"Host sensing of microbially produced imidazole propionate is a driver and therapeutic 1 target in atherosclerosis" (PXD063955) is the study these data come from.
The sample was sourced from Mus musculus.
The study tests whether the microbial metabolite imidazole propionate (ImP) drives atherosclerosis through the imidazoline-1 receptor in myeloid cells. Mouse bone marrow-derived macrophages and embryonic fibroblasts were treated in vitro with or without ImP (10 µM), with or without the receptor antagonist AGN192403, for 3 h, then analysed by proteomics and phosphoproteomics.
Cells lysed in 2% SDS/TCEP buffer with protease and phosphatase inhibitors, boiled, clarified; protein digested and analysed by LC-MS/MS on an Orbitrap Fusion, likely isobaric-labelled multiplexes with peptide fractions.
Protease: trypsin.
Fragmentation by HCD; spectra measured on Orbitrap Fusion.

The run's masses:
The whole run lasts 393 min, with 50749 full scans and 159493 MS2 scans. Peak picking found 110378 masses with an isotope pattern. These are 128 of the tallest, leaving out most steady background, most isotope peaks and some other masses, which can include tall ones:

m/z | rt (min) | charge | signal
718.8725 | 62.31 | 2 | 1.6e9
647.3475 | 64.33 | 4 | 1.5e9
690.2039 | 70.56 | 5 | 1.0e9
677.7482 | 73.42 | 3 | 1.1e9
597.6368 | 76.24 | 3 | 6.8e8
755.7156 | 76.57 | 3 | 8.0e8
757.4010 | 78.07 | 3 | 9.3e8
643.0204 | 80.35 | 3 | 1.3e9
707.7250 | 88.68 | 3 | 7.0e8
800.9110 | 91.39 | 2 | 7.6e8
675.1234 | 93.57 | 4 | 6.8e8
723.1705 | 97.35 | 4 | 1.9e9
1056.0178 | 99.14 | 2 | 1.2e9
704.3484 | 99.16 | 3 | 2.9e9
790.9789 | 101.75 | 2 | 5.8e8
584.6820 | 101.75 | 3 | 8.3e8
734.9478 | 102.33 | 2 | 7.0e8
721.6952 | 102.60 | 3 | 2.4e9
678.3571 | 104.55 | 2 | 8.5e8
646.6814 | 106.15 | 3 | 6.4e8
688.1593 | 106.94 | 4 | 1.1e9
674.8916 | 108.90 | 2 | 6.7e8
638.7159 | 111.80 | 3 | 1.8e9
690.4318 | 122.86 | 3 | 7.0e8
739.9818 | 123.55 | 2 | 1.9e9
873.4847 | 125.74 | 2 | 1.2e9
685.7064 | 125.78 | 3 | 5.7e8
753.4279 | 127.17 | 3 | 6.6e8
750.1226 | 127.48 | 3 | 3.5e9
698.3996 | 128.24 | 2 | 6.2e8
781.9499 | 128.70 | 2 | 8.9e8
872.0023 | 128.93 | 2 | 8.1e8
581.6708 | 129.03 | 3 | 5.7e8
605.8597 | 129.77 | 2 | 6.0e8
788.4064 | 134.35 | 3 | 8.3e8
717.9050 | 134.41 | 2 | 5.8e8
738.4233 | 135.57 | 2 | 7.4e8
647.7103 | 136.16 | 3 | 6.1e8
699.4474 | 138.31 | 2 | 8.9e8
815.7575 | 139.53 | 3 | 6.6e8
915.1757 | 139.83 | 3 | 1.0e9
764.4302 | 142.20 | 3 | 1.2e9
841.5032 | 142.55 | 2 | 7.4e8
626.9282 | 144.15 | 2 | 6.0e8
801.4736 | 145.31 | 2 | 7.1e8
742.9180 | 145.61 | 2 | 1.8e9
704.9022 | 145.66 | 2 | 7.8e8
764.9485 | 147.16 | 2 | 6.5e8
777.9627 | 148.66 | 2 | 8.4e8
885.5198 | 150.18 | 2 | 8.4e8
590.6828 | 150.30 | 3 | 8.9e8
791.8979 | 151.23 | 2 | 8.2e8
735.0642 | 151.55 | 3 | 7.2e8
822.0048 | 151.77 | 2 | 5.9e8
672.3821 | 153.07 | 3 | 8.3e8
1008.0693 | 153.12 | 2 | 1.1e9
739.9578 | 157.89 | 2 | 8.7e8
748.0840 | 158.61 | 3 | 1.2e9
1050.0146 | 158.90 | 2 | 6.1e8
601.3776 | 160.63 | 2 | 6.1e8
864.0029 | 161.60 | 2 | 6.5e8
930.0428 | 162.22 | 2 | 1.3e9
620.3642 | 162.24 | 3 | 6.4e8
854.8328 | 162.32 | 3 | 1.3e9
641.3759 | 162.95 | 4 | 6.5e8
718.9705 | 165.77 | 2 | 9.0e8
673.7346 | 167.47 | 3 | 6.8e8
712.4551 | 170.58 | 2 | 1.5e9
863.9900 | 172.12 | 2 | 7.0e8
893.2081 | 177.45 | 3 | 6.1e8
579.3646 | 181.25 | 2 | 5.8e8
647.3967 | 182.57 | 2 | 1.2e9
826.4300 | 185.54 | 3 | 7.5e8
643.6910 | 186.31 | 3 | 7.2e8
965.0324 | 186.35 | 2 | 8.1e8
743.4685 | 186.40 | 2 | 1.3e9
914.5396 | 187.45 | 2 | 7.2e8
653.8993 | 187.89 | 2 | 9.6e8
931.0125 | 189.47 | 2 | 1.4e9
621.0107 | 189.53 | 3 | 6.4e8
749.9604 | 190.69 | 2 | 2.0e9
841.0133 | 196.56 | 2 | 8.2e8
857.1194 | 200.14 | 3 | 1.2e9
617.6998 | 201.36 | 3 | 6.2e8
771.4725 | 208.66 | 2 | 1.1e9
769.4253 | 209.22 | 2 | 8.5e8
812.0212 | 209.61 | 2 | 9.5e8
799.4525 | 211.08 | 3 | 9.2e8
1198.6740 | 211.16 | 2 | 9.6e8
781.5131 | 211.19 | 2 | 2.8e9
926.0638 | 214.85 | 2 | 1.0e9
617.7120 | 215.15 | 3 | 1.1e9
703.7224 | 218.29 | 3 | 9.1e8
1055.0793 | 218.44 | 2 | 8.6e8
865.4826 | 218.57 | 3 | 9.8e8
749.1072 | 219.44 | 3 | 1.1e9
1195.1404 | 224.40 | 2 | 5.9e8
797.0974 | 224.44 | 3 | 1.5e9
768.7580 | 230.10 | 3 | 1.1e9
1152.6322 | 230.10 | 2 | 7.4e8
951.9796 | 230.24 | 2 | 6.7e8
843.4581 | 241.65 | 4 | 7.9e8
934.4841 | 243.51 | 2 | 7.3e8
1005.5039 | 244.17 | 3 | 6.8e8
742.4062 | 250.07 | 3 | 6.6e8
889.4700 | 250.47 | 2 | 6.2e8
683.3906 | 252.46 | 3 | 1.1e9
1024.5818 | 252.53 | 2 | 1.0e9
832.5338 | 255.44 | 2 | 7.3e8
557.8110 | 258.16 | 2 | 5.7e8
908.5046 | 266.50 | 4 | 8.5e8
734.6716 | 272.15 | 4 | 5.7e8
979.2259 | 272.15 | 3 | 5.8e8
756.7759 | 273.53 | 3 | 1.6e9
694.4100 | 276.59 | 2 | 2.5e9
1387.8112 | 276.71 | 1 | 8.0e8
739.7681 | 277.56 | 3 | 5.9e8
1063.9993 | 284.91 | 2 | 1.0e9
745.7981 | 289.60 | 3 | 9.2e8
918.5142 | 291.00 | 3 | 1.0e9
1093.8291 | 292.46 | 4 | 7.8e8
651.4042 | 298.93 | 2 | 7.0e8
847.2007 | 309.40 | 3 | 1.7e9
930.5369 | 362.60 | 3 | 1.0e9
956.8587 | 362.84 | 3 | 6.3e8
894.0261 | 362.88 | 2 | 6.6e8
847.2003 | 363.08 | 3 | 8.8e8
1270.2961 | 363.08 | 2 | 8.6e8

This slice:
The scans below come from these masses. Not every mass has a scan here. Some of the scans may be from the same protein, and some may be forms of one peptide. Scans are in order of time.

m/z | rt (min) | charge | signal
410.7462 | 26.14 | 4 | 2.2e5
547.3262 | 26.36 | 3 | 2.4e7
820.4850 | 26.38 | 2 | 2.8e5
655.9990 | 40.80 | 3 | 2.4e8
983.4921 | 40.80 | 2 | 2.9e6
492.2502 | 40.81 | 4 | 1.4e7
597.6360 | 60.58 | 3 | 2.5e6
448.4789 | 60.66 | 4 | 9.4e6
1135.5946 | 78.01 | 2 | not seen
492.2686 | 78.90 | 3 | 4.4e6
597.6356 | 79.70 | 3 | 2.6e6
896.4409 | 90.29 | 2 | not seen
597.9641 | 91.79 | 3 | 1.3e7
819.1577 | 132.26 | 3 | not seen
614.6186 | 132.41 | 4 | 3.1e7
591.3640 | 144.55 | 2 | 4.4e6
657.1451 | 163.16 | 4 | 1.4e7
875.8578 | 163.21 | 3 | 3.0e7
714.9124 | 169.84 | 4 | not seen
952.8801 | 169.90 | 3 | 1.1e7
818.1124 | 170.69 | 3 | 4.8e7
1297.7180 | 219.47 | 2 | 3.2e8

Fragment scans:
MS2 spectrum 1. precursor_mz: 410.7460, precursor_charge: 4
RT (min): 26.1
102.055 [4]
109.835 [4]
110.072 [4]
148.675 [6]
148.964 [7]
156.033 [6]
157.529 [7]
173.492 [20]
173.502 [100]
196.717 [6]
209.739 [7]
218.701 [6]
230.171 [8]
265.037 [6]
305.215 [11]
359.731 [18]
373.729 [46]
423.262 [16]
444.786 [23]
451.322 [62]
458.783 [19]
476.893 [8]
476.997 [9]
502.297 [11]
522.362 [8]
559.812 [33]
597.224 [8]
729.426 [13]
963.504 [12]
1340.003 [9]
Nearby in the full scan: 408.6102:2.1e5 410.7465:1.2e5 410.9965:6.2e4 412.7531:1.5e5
Peptide: (+304.21)-VRGEVASDAK(+304.21) (prob. 99%)
Protein: Galectin-1 (Lgals1, P16045)
Explained peaks:
102.055 immonium E
305.215 whole tag
373.729 b(4)^2
423.262 b(5)^2
451.322 y(1)
458.783 b(6)^2
502.297 b(7)^2
522.362 y(2)
559.812 b(8)^2
729.426 b(4)-NH3

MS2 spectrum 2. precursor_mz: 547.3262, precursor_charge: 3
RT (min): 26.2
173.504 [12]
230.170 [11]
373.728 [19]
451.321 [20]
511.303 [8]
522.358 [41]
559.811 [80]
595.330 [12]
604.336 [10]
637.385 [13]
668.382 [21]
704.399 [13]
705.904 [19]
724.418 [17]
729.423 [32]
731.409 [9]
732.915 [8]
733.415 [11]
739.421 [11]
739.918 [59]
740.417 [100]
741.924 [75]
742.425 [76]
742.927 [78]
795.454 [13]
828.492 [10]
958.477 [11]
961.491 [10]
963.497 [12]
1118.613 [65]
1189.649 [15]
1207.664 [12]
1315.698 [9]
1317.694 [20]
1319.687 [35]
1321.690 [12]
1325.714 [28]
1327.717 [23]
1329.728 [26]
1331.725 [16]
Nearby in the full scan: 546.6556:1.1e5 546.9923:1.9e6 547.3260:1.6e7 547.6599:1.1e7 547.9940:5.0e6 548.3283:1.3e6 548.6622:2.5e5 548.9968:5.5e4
Same neutral mass as scan 1, in a different charge state and at about the same time. Shared peaks include that scan's b(4)^2, b(8)^2, y(1) and y(2).
Peptide: (+304.21)-VRGEVASDAK(+304.21) (prob. 99%)
Protein: Galectin-1 (Lgals1, P16045)
Explained peaks:
373.728 b(4)^2
451.321 y(1)
522.358 y(2)
559.811 b(8)^2
595.330 b(9)^2
637.385 y(3)
724.418 y(4)
729.423 b(4)-NH3
795.454 y(5)
828.492 b(5)-NH3
1118.613 b(8)
1189.649 b(9)

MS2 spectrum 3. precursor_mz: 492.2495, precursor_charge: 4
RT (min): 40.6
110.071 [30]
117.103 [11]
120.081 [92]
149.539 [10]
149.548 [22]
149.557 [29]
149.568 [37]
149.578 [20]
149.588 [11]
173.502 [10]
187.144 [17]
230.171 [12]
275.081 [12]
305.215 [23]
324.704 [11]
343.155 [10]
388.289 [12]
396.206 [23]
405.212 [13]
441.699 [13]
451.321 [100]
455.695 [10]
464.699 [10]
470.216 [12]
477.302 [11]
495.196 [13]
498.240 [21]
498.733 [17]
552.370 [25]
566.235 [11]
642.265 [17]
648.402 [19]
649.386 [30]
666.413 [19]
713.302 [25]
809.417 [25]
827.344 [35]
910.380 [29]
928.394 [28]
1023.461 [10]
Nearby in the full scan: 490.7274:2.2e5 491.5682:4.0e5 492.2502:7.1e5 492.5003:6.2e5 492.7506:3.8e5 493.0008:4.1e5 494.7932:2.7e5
Peptide: FNAHGDANTIVC(+57.02)NTK(+304.21) (prob. 99%)
Protein: Galectin-1 (Lgals1, P16045)
Explained peaks:
110.071 immonium H
120.081 immonium F
275.081 internal C(+57.02)N
305.215 whole tag
324.704 y(3)-H2O^2
405.212 y(4)-NH3^2
451.321 y(1)
455.695 b(9)-H2O^2
464.699 b(9)^2
470.216 b(4)
552.370 y(2)
642.265 b(6)
648.402 y(3)-H2O
649.386 y(3)-NH3
666.413 y(3)
713.302 b(7)
809.417 y(4)-NH3
827.344 b(8)
910.380 b(9)-H2O
928.394 b(9)
1023.461 b(10)-H2O

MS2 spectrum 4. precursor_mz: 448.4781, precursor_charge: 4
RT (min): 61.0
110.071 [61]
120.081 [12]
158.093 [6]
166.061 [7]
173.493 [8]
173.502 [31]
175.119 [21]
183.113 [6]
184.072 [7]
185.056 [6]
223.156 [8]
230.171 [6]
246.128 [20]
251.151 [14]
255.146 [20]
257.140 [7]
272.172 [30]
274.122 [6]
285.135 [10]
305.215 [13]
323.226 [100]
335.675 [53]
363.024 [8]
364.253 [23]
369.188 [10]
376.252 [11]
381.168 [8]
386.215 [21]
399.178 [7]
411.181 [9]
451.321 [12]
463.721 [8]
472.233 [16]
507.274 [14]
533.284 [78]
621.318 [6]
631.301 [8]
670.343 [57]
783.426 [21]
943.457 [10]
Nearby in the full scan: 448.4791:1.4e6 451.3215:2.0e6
Peptide: (+304.21)-DSNNLC(+57.02)LHFNPR (prob. 99%)
Protein: Galectin-1 (Lgals1, P16045)
Explained peaks:
110.071 immonium H
120.081 immonium F
158.093 y(1)-NH3
175.119 y(1)
223.156 internal LH-CO
246.128 internal LC(+57.02)-CO
251.151 internal LH
255.146 y(2)-NH3
257.140 internal HF-CO
272.172 y(2)
274.122 internal LC(+57.02)
285.135 internal HF
305.215 whole tag
335.675 y(5)^2
369.188 y(3)-NH3
386.215 y(3)
399.178 internal HFN
411.181 internal C(+57.02)LH
463.721 y(7)-NH3^2
472.233 y(7)^2
507.274 b(2)
533.284 y(4)
621.318 b(3)
670.343 y(5)
783.426 y(6)
943.457 y(7)

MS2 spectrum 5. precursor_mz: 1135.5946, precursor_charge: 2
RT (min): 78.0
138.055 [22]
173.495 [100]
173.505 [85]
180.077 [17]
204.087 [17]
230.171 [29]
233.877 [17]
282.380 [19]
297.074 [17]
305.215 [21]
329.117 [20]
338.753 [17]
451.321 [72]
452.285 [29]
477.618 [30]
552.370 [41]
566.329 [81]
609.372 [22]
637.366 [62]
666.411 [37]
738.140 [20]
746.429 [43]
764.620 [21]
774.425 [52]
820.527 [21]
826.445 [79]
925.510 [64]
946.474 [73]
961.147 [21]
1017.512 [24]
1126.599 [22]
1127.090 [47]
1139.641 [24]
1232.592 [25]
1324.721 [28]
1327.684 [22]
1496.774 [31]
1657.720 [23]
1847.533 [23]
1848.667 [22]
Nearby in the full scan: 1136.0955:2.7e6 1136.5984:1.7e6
Compared with scan 3, this peptide measures about 304.21 Da heavier. The peaks in common include that scan's y(1), y(2) and y(3). Moved by the same mass: scan 3's b(4) to 774.425, b(6) to 946.474, b(7) to 1017.512, b(9) to 1232.592.
Peptide: (+304.21)-FNAHGDANTIVC(+57.02)NTK(+304.21) (prob. 99%)
Protein: Galectin-1 (Lgals1, P16045)
Explained peaks:
305.215 whole tag
451.321 y(1)
452.285 b(1)
552.370 y(2)
566.329 b(2)
609.372 a(3)
637.366 b(3)
666.411 y(3)
746.429 a(4)
774.425 b(4)
826.445 y(4)
925.510 y(5)
946.474 b(6)
1017.512 b(7)
1126.599 precursor-H2O^2
1127.090 precursor-NH3^2
1139.641 y(7)
1232.592 b(9)
1324.721 y(9)
1327.684 b(10)-H2O
1496.774 y(11)

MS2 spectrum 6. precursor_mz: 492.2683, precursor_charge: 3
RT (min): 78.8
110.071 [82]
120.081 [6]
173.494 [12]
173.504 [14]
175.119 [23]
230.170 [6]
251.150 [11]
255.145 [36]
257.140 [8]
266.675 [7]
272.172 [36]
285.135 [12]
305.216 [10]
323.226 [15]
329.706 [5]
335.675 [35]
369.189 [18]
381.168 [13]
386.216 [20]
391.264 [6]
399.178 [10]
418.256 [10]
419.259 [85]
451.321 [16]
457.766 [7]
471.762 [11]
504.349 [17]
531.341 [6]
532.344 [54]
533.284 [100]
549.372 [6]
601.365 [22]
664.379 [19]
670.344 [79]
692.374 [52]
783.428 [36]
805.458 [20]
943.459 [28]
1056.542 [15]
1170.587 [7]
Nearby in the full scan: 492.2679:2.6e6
Relative to scan 4, this peptide measures about 316.10 Da lighter. Shared peaks include that scan's y(1), y(2), y(3), y(4), y(5), y(5)^2, y(6) and y(7).
Peptide: (+304.21)-NLC(+57.02)LHFNPR (prob. 99%)
Protein: Galectin-1 (Lgals1, P16045)
Explained peaks:
110.071 immonium H
120.081 immonium F
175.119 y(1)
251.150 internal LH
255.145 y(2)-NH3
257.140 internal HF-CO
272.172 y(2)
285.135 internal HF
305.216 whole tag
335.675 y(5)^2
369.189 y(3)-NH3
386.216 y(3)
391.264 a(1)
399.178 internal HFN
419.259 b(1)
471.762 b(5)^2
504.349 a(2)
532.344 b(2)
533.284 y(4)
664.379 a(3)
670.344 y(5)
692.374 b(3)
783.428 y(6)
805.458 b(4)
943.459 y(7)
1056.542 y(8)

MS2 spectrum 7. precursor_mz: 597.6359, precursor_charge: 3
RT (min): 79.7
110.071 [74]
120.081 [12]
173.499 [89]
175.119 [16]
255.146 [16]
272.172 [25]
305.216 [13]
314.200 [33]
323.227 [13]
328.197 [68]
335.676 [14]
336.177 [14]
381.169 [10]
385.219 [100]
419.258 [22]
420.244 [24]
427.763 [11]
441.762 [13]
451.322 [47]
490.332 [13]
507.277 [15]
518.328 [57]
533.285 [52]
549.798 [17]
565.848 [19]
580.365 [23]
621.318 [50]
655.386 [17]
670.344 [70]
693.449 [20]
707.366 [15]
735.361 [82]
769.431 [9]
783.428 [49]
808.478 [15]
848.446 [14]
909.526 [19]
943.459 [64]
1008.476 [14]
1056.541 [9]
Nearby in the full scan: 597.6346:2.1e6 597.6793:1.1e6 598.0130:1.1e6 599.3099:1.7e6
Same neutral mass as scan 4, in a different charge state, but 19 min later. Shared peaks include scan 4's b(3), y(1), y(2), y(4), y(5), y(5)^2, y(6) and y(7).
Peptide: (+304.21)-DSNNLC(+57.02)LHFNPR (prob. 99%)
Protein: Galectin-1 (Lgals1, P16045)
Explained peaks:
110.071 immonium H
120.081 immonium F
175.119 y(1)
255.146 y(2)-NH3
272.172 y(2)
305.216 whole tag
335.676 y(5)^2
420.244 b(1)
507.277 b(2)
533.285 y(4)
621.318 b(3)
670.344 y(5)
707.366 a(4)
735.361 b(4)
783.428 y(6)
848.446 b(5)
943.459 y(7)
1008.476 b(6)
1056.541 y(8)

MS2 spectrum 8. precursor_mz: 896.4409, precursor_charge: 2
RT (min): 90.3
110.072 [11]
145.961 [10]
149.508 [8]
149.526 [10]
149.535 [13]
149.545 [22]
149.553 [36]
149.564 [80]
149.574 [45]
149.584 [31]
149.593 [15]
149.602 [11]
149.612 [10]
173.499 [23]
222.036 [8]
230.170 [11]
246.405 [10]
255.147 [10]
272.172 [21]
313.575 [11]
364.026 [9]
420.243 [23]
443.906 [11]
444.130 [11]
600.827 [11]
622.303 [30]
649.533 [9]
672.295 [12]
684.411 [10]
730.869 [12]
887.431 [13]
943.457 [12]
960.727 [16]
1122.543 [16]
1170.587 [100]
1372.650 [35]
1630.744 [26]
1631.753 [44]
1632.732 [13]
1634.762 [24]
Against scan 7, this peptide measures about 0.98 Da heavier. Recurring here: scan 7's b(1), y(2) and y(7). Moved by the same mass: that scan's b(3) to 622.303.
Peptide: (+304.21)-DSN(+0.98)NLC(+57.02)LHFNPR (prob. 60%)
Protein: Galectin-1 (Lgals1, P16045), if the peptide is right
Explained peaks:
110.072 immonium H
255.147 y(2)-NH3
272.172 y(2)
420.243 b(1)
622.303 b(3)
887.431 precursor-H2O^2
943.457 y(7)
1122.543 b(7)
1170.587 y(9)
1372.650 y(11)

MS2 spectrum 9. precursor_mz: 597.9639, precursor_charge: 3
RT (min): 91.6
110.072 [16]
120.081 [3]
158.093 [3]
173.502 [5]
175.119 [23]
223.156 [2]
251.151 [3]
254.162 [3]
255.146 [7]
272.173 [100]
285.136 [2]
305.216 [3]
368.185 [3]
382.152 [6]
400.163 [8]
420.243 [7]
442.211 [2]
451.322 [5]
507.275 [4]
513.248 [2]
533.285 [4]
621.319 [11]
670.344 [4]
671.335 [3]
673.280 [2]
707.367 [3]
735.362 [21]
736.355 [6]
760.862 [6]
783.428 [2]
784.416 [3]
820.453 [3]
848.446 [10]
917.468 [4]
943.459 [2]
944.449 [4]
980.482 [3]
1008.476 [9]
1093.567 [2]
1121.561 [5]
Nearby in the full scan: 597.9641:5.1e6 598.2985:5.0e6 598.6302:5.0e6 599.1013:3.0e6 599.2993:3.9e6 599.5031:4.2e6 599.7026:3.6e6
Against scan 7, the neutral mass is about 0.98 Da heavier. Recurring here: that scan's b(1), b(2), b(3), b(4), b(5), b(6), y(1) and y(2). Moved by the same mass: scan 7's y(5) to 671.335, y(6) to 784.416, y(7) to 944.449.
Peptide: (+304.21)-DSNNLC(+57.02)LHFN(+0.98)PR (prob. 90%) or (+304.21)-DSNNLC(+57.02)LHFNPR isolated at M+1 (prob. 5%)
Protein: Galectin-1 (Lgals1, P16045)
Explained peaks (best match):
110.072 immonium H
120.081 immonium F
158.093 y(1)-NH3
175.119 y(1)
223.156 internal LH-CO
251.151 internal LH
254.162 y(2)-H2O
255.146 y(2)-NH3
272.173 y(2)
285.136 internal HF
305.216 whole tag
400.163 internal HFN(+0.98)
420.243 b(1)
507.275 b(2)
513.248 internal LHFN(+0.98)
621.319 b(3)
671.335 y(5)
707.367 a(4)
735.362 b(4)
760.862 b(10)^2
784.416 y(6)
820.453 a(5)
848.446 b(5)
944.449 y(7)
980.482 a(6)
1008.476 b(6)
1093.567 a(7)
1121.561 b(7)

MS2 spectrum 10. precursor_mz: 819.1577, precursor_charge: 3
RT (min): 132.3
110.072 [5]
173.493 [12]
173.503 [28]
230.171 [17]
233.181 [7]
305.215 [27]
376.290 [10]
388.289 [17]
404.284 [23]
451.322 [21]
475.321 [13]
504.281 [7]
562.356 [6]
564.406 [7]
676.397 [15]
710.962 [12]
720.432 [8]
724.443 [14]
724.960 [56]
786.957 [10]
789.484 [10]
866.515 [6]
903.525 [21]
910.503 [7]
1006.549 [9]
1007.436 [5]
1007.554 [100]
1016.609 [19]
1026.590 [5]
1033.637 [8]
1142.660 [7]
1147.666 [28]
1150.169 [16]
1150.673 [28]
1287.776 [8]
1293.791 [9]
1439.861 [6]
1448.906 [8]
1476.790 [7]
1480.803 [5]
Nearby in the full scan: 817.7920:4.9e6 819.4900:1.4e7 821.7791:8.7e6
Peptide: (+304.21)-VASNLNLK(+304.21)PGEC(+57.02)LK(+304.21) (prob. 99%)
Protein: Galectin-1 (Lgals1, P16045)
Explained peaks:
305.215 whole tag
376.290 a(1)
404.284 b(1)
451.322 y(1)
475.321 b(2)
504.281 y(6)^2
562.356 b(3)
564.406 y(2)
676.397 b(4)
720.432 y(7)^2
724.443 y(3)
724.960 b(8)^2
789.484 b(5)
866.515 b(11)^2
903.525 b(6)
910.503 y(5)
1007.554 y(6)
1016.609 b(7)
1026.590 y(13)^2
1439.861 y(7)
1448.906 b(8)

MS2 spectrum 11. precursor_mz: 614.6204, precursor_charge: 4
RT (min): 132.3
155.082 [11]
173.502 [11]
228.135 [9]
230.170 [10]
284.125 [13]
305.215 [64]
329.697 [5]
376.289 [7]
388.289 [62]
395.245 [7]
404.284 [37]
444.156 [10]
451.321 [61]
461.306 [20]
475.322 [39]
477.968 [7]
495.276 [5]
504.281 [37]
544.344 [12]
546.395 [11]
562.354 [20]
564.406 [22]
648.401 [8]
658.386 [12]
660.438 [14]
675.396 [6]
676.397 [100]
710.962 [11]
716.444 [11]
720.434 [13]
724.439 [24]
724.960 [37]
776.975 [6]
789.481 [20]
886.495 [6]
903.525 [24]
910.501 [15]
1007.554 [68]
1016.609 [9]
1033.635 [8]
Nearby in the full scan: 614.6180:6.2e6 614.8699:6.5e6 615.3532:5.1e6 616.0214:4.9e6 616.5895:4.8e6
Same neutral mass as scan 10, at another charge and at about the same time. Shared peaks include scan 10's b(8)^2, y(1), y(2), y(3), y(5), y(6), y(6)^2 and y(7)^2.
Peptide: (+304.21)-VASNLNLK(+304.21)PGEC(+57.02)LK(+304.21) (prob. 99%)
Protein: Galectin-1 (Lgals1, P16045)
Explained peaks:
155.082 internal PG
228.135 internal NL
284.125 internal PGE
305.215 whole tag
376.289 a(1)
404.284 b(1)
444.156 internal PGEC(+57.02)
451.321 y(1)
475.322 b(2)
495.276 y(6)-H2O^2
504.281 y(6)^2
544.344 b(3)-H2O
546.395 y(2)-H2O
562.354 b(3)
564.406 y(2)
648.401 a(4)
658.386 b(4)-H2O
660.438 internal NLK(+304.21)
676.397 b(4)
716.444 b(8)-NH3^2
720.434 y(7)^2
724.439 y(3)
724.960 b(8)^2
776.975 y(8)^2
789.481 b(5)
886.495 b(6)-NH3
903.525 b(6)
910.501 y(5)
1007.554 y(6)
1016.609 b(7)

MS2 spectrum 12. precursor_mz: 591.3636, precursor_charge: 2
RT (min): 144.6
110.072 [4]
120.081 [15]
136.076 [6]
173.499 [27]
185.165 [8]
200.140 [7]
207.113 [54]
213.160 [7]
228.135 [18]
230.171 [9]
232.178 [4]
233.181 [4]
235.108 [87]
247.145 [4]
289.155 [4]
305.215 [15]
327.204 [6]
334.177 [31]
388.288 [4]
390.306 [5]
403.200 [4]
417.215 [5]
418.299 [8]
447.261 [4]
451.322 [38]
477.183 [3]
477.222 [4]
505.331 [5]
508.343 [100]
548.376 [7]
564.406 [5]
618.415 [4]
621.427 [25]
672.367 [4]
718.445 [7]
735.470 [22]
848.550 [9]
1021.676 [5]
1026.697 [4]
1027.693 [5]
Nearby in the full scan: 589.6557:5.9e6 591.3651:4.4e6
Peptide: SFVLNLGK(+304.21) (prob. 99%)
Protein: Galectin-1 (Lgals1, P16045)
Explained peaks:
120.081 immonium F
185.165 internal VL-CO
200.140 internal LN-CO
207.113 a(2)
213.160 internal VL
228.135 internal LN
235.108 b(2)
247.145 internal FV
305.215 whole tag
327.204 internal VLN
334.177 b(3)
447.261 b(4)
451.322 y(1)
508.343 y(2)
621.427 y(3)
718.445 y(4)-NH3
735.470 y(4)
848.550 y(5)

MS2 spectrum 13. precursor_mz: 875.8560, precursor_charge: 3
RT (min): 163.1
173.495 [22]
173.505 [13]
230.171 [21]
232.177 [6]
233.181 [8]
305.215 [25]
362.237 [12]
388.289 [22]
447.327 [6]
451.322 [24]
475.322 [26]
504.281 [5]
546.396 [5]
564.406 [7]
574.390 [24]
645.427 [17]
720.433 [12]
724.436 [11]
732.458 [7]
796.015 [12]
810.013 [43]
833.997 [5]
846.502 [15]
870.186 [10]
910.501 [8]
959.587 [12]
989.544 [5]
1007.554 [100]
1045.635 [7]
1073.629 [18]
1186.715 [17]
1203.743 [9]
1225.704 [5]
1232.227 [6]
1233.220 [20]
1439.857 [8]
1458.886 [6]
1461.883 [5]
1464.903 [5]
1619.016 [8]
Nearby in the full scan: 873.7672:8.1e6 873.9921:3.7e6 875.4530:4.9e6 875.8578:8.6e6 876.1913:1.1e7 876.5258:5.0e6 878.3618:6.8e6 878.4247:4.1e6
Compared with scan 11, the neutral mass is about 170.09 Da heavier. Recurring here: that scan's y(1), y(2), y(3), y(5), y(6), y(6)^2 and y(7)^2. Shifted by that mass: scan 11's b(1) to 574.390 (b(3) here), b(2) to 645.427 (b(4) here), b(3) to 732.458 (b(5) here), b(4) to 846.502 (b(6) here), b(5) to 959.587 (b(7) here).
Peptide: (+304.21)-GLVASNLNLK(+304.21)PGEC(+57.02)LK(+304.21) (prob. 99%)
Protein: Galectin-1 (Lgals1, P16045)
Explained peaks:
305.215 whole tag
362.237 b(1)
447.327 a(2)
451.322 y(1)
475.322 b(2)
504.281 y(6)^2
546.396 a(3)
564.406 y(2)
574.390 b(3)
645.427 b(4)
720.433 y(7)^2
724.436 y(3)
732.458 b(5)
810.013 b(10)^2
833.997 y(9)^2
846.502 b(6)
870.186 precursor-NH3^3
910.501 y(5)
959.587 b(7)
989.544 y(6)-H2O
1007.554 y(6)
1045.635 a(8)
1073.629 b(8)
1186.715 b(9)
1439.857 y(7)
1619.016 b(10)

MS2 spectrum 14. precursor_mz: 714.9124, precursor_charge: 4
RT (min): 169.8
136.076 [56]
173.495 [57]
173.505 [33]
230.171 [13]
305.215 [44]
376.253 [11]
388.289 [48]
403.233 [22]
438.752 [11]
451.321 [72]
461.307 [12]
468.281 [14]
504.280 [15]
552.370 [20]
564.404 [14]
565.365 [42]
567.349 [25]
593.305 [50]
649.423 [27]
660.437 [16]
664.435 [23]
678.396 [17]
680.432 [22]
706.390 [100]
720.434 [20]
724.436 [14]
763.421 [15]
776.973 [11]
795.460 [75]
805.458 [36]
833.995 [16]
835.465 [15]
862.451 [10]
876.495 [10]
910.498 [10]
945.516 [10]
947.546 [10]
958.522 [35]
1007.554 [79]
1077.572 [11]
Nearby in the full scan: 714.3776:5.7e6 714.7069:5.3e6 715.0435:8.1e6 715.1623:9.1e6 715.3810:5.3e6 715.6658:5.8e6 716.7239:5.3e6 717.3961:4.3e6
Against scan 13, this peptide measures about 231.07 Da heavier. The peaks in common include that scan's y(1), y(2), y(3), y(5), y(6), y(6)^2, y(7)^2 and y(9)^2. Moved by the same mass: that scan's b(1) to 593.305 (b(3) here), b(2) to 706.390 (b(4) here), b(3) to 805.458 (b(5) here), b(4) to 876.495 (b(6) here), b(6) to 1077.572 (b(8) here).
Peptide: (+304.21)-AC(+57.02)GLVASNLNLK(+304.21)PGEC(+57.02)LK(+304.21) (prob. 99%)
Protein: Galectin-1 (Lgals1, P16045)
Explained peaks:
305.215 whole tag
376.253 b(1)
451.321 y(1)
504.280 y(6)^2
564.404 y(2)
593.305 b(3)
660.437 internal NLK(+304.21)
678.396 a(4)
706.390 b(4)
720.434 y(7)^2
724.436 y(3)
776.973 y(8)^2
805.458 b(5)
833.995 y(9)^2
835.465 y(4)-H2O
876.495 b(6)
910.498 y(5)
945.516 b(7)-H2O
1007.554 y(6)
1077.572 b(8)
Apparently also in the isolation window: (+304.21)-YVIDYYDGGEVNK(+304.21) (3+, m/z 715.05): y(2) 565.365, b(2) 567.349, y(3) 664.435, b(3) 680.432, b(4) 795.460, b(5) 958.522

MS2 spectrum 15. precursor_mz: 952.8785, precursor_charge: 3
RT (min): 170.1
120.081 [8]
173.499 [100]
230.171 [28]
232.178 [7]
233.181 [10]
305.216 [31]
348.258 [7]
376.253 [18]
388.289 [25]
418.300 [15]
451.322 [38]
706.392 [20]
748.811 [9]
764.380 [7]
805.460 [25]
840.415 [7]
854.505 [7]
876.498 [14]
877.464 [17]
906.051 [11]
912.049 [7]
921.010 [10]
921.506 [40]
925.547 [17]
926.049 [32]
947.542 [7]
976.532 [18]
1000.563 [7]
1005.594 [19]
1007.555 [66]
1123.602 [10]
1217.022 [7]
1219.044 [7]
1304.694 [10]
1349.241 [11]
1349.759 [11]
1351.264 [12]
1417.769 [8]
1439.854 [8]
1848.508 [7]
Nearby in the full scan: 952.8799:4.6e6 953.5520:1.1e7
Same neutral mass as scan 14, in a different charge state and at about the same time. Shared peaks include scan 14's b(1), b(4), b(5), b(6), y(1) and y(6).
Peptide: (+304.21)-AC(+57.02)GLVASNLNLK(+304.21)PGEC(+57.02)LK(+304.21) (prob. 99%)
Protein: Galectin-1 (Lgals1, P16045)
Explained peaks:
305.216 whole tag
348.258 a(1)
376.253 b(1)
451.322 y(1)
706.392 b(4)
805.460 b(5)
876.498 b(6)
925.547 b(12)^2
926.049 b(12)^2 iso1
1007.555 y(6)
1304.694 b(10)
1417.769 b(11)
1439.854 y(7)
Apparently also in the isolation window: (+304.21)-NEESLVFVQTDK(+304.21)PIYK(+304.21)PEQTVK(+304.21) (4+, m/z 953.05): b(4) 764.380, b(5) 877.464, b(6) 976.532, y(6) 1005.594, b(7) 1123.602

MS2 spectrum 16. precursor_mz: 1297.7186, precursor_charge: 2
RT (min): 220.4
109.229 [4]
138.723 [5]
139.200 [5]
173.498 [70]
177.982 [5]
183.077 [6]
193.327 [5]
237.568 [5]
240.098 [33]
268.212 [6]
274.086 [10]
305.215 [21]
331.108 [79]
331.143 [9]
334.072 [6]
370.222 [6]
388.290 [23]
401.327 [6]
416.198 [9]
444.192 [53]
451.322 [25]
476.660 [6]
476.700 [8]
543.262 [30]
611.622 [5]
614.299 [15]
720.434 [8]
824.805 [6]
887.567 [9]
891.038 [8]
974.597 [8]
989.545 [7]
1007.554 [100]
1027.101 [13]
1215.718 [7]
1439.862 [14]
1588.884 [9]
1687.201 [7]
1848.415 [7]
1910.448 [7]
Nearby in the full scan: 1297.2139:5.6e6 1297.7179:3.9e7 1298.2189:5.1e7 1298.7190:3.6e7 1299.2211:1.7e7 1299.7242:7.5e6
Relative to scan 15, the neutral mass is about 262.19 Da lighter. The peaks in common include that scan's y(1), y(6) and y(7). Moved by the same mass: that scan's b(4) to 444.192, b(5) to 543.262, b(6) to 614.299.
Peptide: (+42.01)-AC(+57.02)GLVASNLNLK(+304.21)PGEC(+57.02)LK(+304.21) (prob. 90%)
Protein: Galectin-1 (Lgals1, P16045)
Explained peaks:
274.086 b(2)
305.215 whole tag
331.108 b(3)
331.143 internal C(+57.02)GL
416.198 a(4)
444.192 b(4)
451.322 y(1)
543.262 b(5)
614.299 b(6)
989.545 y(6)-H2O
1007.554 y(6)
1439.862 y(7)

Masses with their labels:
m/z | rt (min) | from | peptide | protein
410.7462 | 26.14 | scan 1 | (+304.21)-VRGEVASDAK(+304.21) | Lgals1
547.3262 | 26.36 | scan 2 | (+304.21)-VRGEVASDAK(+304.21) | Lgals1
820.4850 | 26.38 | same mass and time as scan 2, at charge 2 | (+304.21)-VRGEVASDAK(+304.21) | Lgals1
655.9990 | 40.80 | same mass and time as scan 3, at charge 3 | FNAHGDANTIVC(+57.02)NTK(+304.21) | Lgals1
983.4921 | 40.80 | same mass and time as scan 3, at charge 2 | FNAHGDANTIVC(+57.02)NTK(+304.21) | Lgals1
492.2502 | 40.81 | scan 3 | FNAHGDANTIVC(+57.02)NTK(+304.21) | Lgals1
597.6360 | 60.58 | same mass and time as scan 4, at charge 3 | (+304.21)-DSNNLC(+57.02)LHFNPR | Lgals1
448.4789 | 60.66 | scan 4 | (+304.21)-DSNNLC(+57.02)LHFNPR | Lgals1
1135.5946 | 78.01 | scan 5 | (+304.21)-FNAHGDANTIVC(+57.02)NTK(+304.21) | Lgals1
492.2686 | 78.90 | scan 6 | (+304.21)-NLC(+57.02)LHFNPR | Lgals1
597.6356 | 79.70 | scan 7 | (+304.21)-DSNNLC(+57.02)LHFNPR | Lgals1
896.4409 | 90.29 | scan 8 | (+304.21)-DSN(+0.98)NLC(+57.02)LHFNPR (uncertain) | Lgals1, if the peptide is right
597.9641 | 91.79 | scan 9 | (+304.21)-DSNNLC(+57.02)LHFN(+0.98)PR | Lgals1
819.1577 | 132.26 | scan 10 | (+304.21)-VASNLNLK(+304.21)PGEC(+57.02)LK(+304.21) | Lgals1
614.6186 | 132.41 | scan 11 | (+304.21)-VASNLNLK(+304.21)PGEC(+57.02)LK(+304.21) | Lgals1
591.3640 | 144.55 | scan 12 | SFVLNLGK(+304.21) | Lgals1
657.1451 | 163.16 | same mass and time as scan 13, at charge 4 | (+304.21)-GLVASNLNLK(+304.21)PGEC(+57.02)LK(+304.21) | Lgals1
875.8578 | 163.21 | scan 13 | (+304.21)-GLVASNLNLK(+304.21)PGEC(+57.02)LK(+304.21) | Lgals1
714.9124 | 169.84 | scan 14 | (+304.21)-AC(+57.02)GLVASNLNLK(+304.21)PGEC(+57.02)LK(+304.21) | Lgals1
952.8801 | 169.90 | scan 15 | (+304.21)-AC(+57.02)GLVASNLNLK(+304.21)PGEC(+57.02)LK(+304.21) | Lgals1
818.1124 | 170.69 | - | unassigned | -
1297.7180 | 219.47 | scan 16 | (+42.01)-AC(+57.02)GLVASNLNLK(+304.21)PGEC(+57.02)LK(+304.21) | Lgals1

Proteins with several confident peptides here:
- Scans 1, 2, 3, 4, 5, 6, 7, 9, 10, 11, 12, 13, 14, 15 and 16: 8 peptides of Galectin-1 (Lgals1, P16045). These scans cover residues 2-64 of its 135 residues. Scan 8 may belong here too.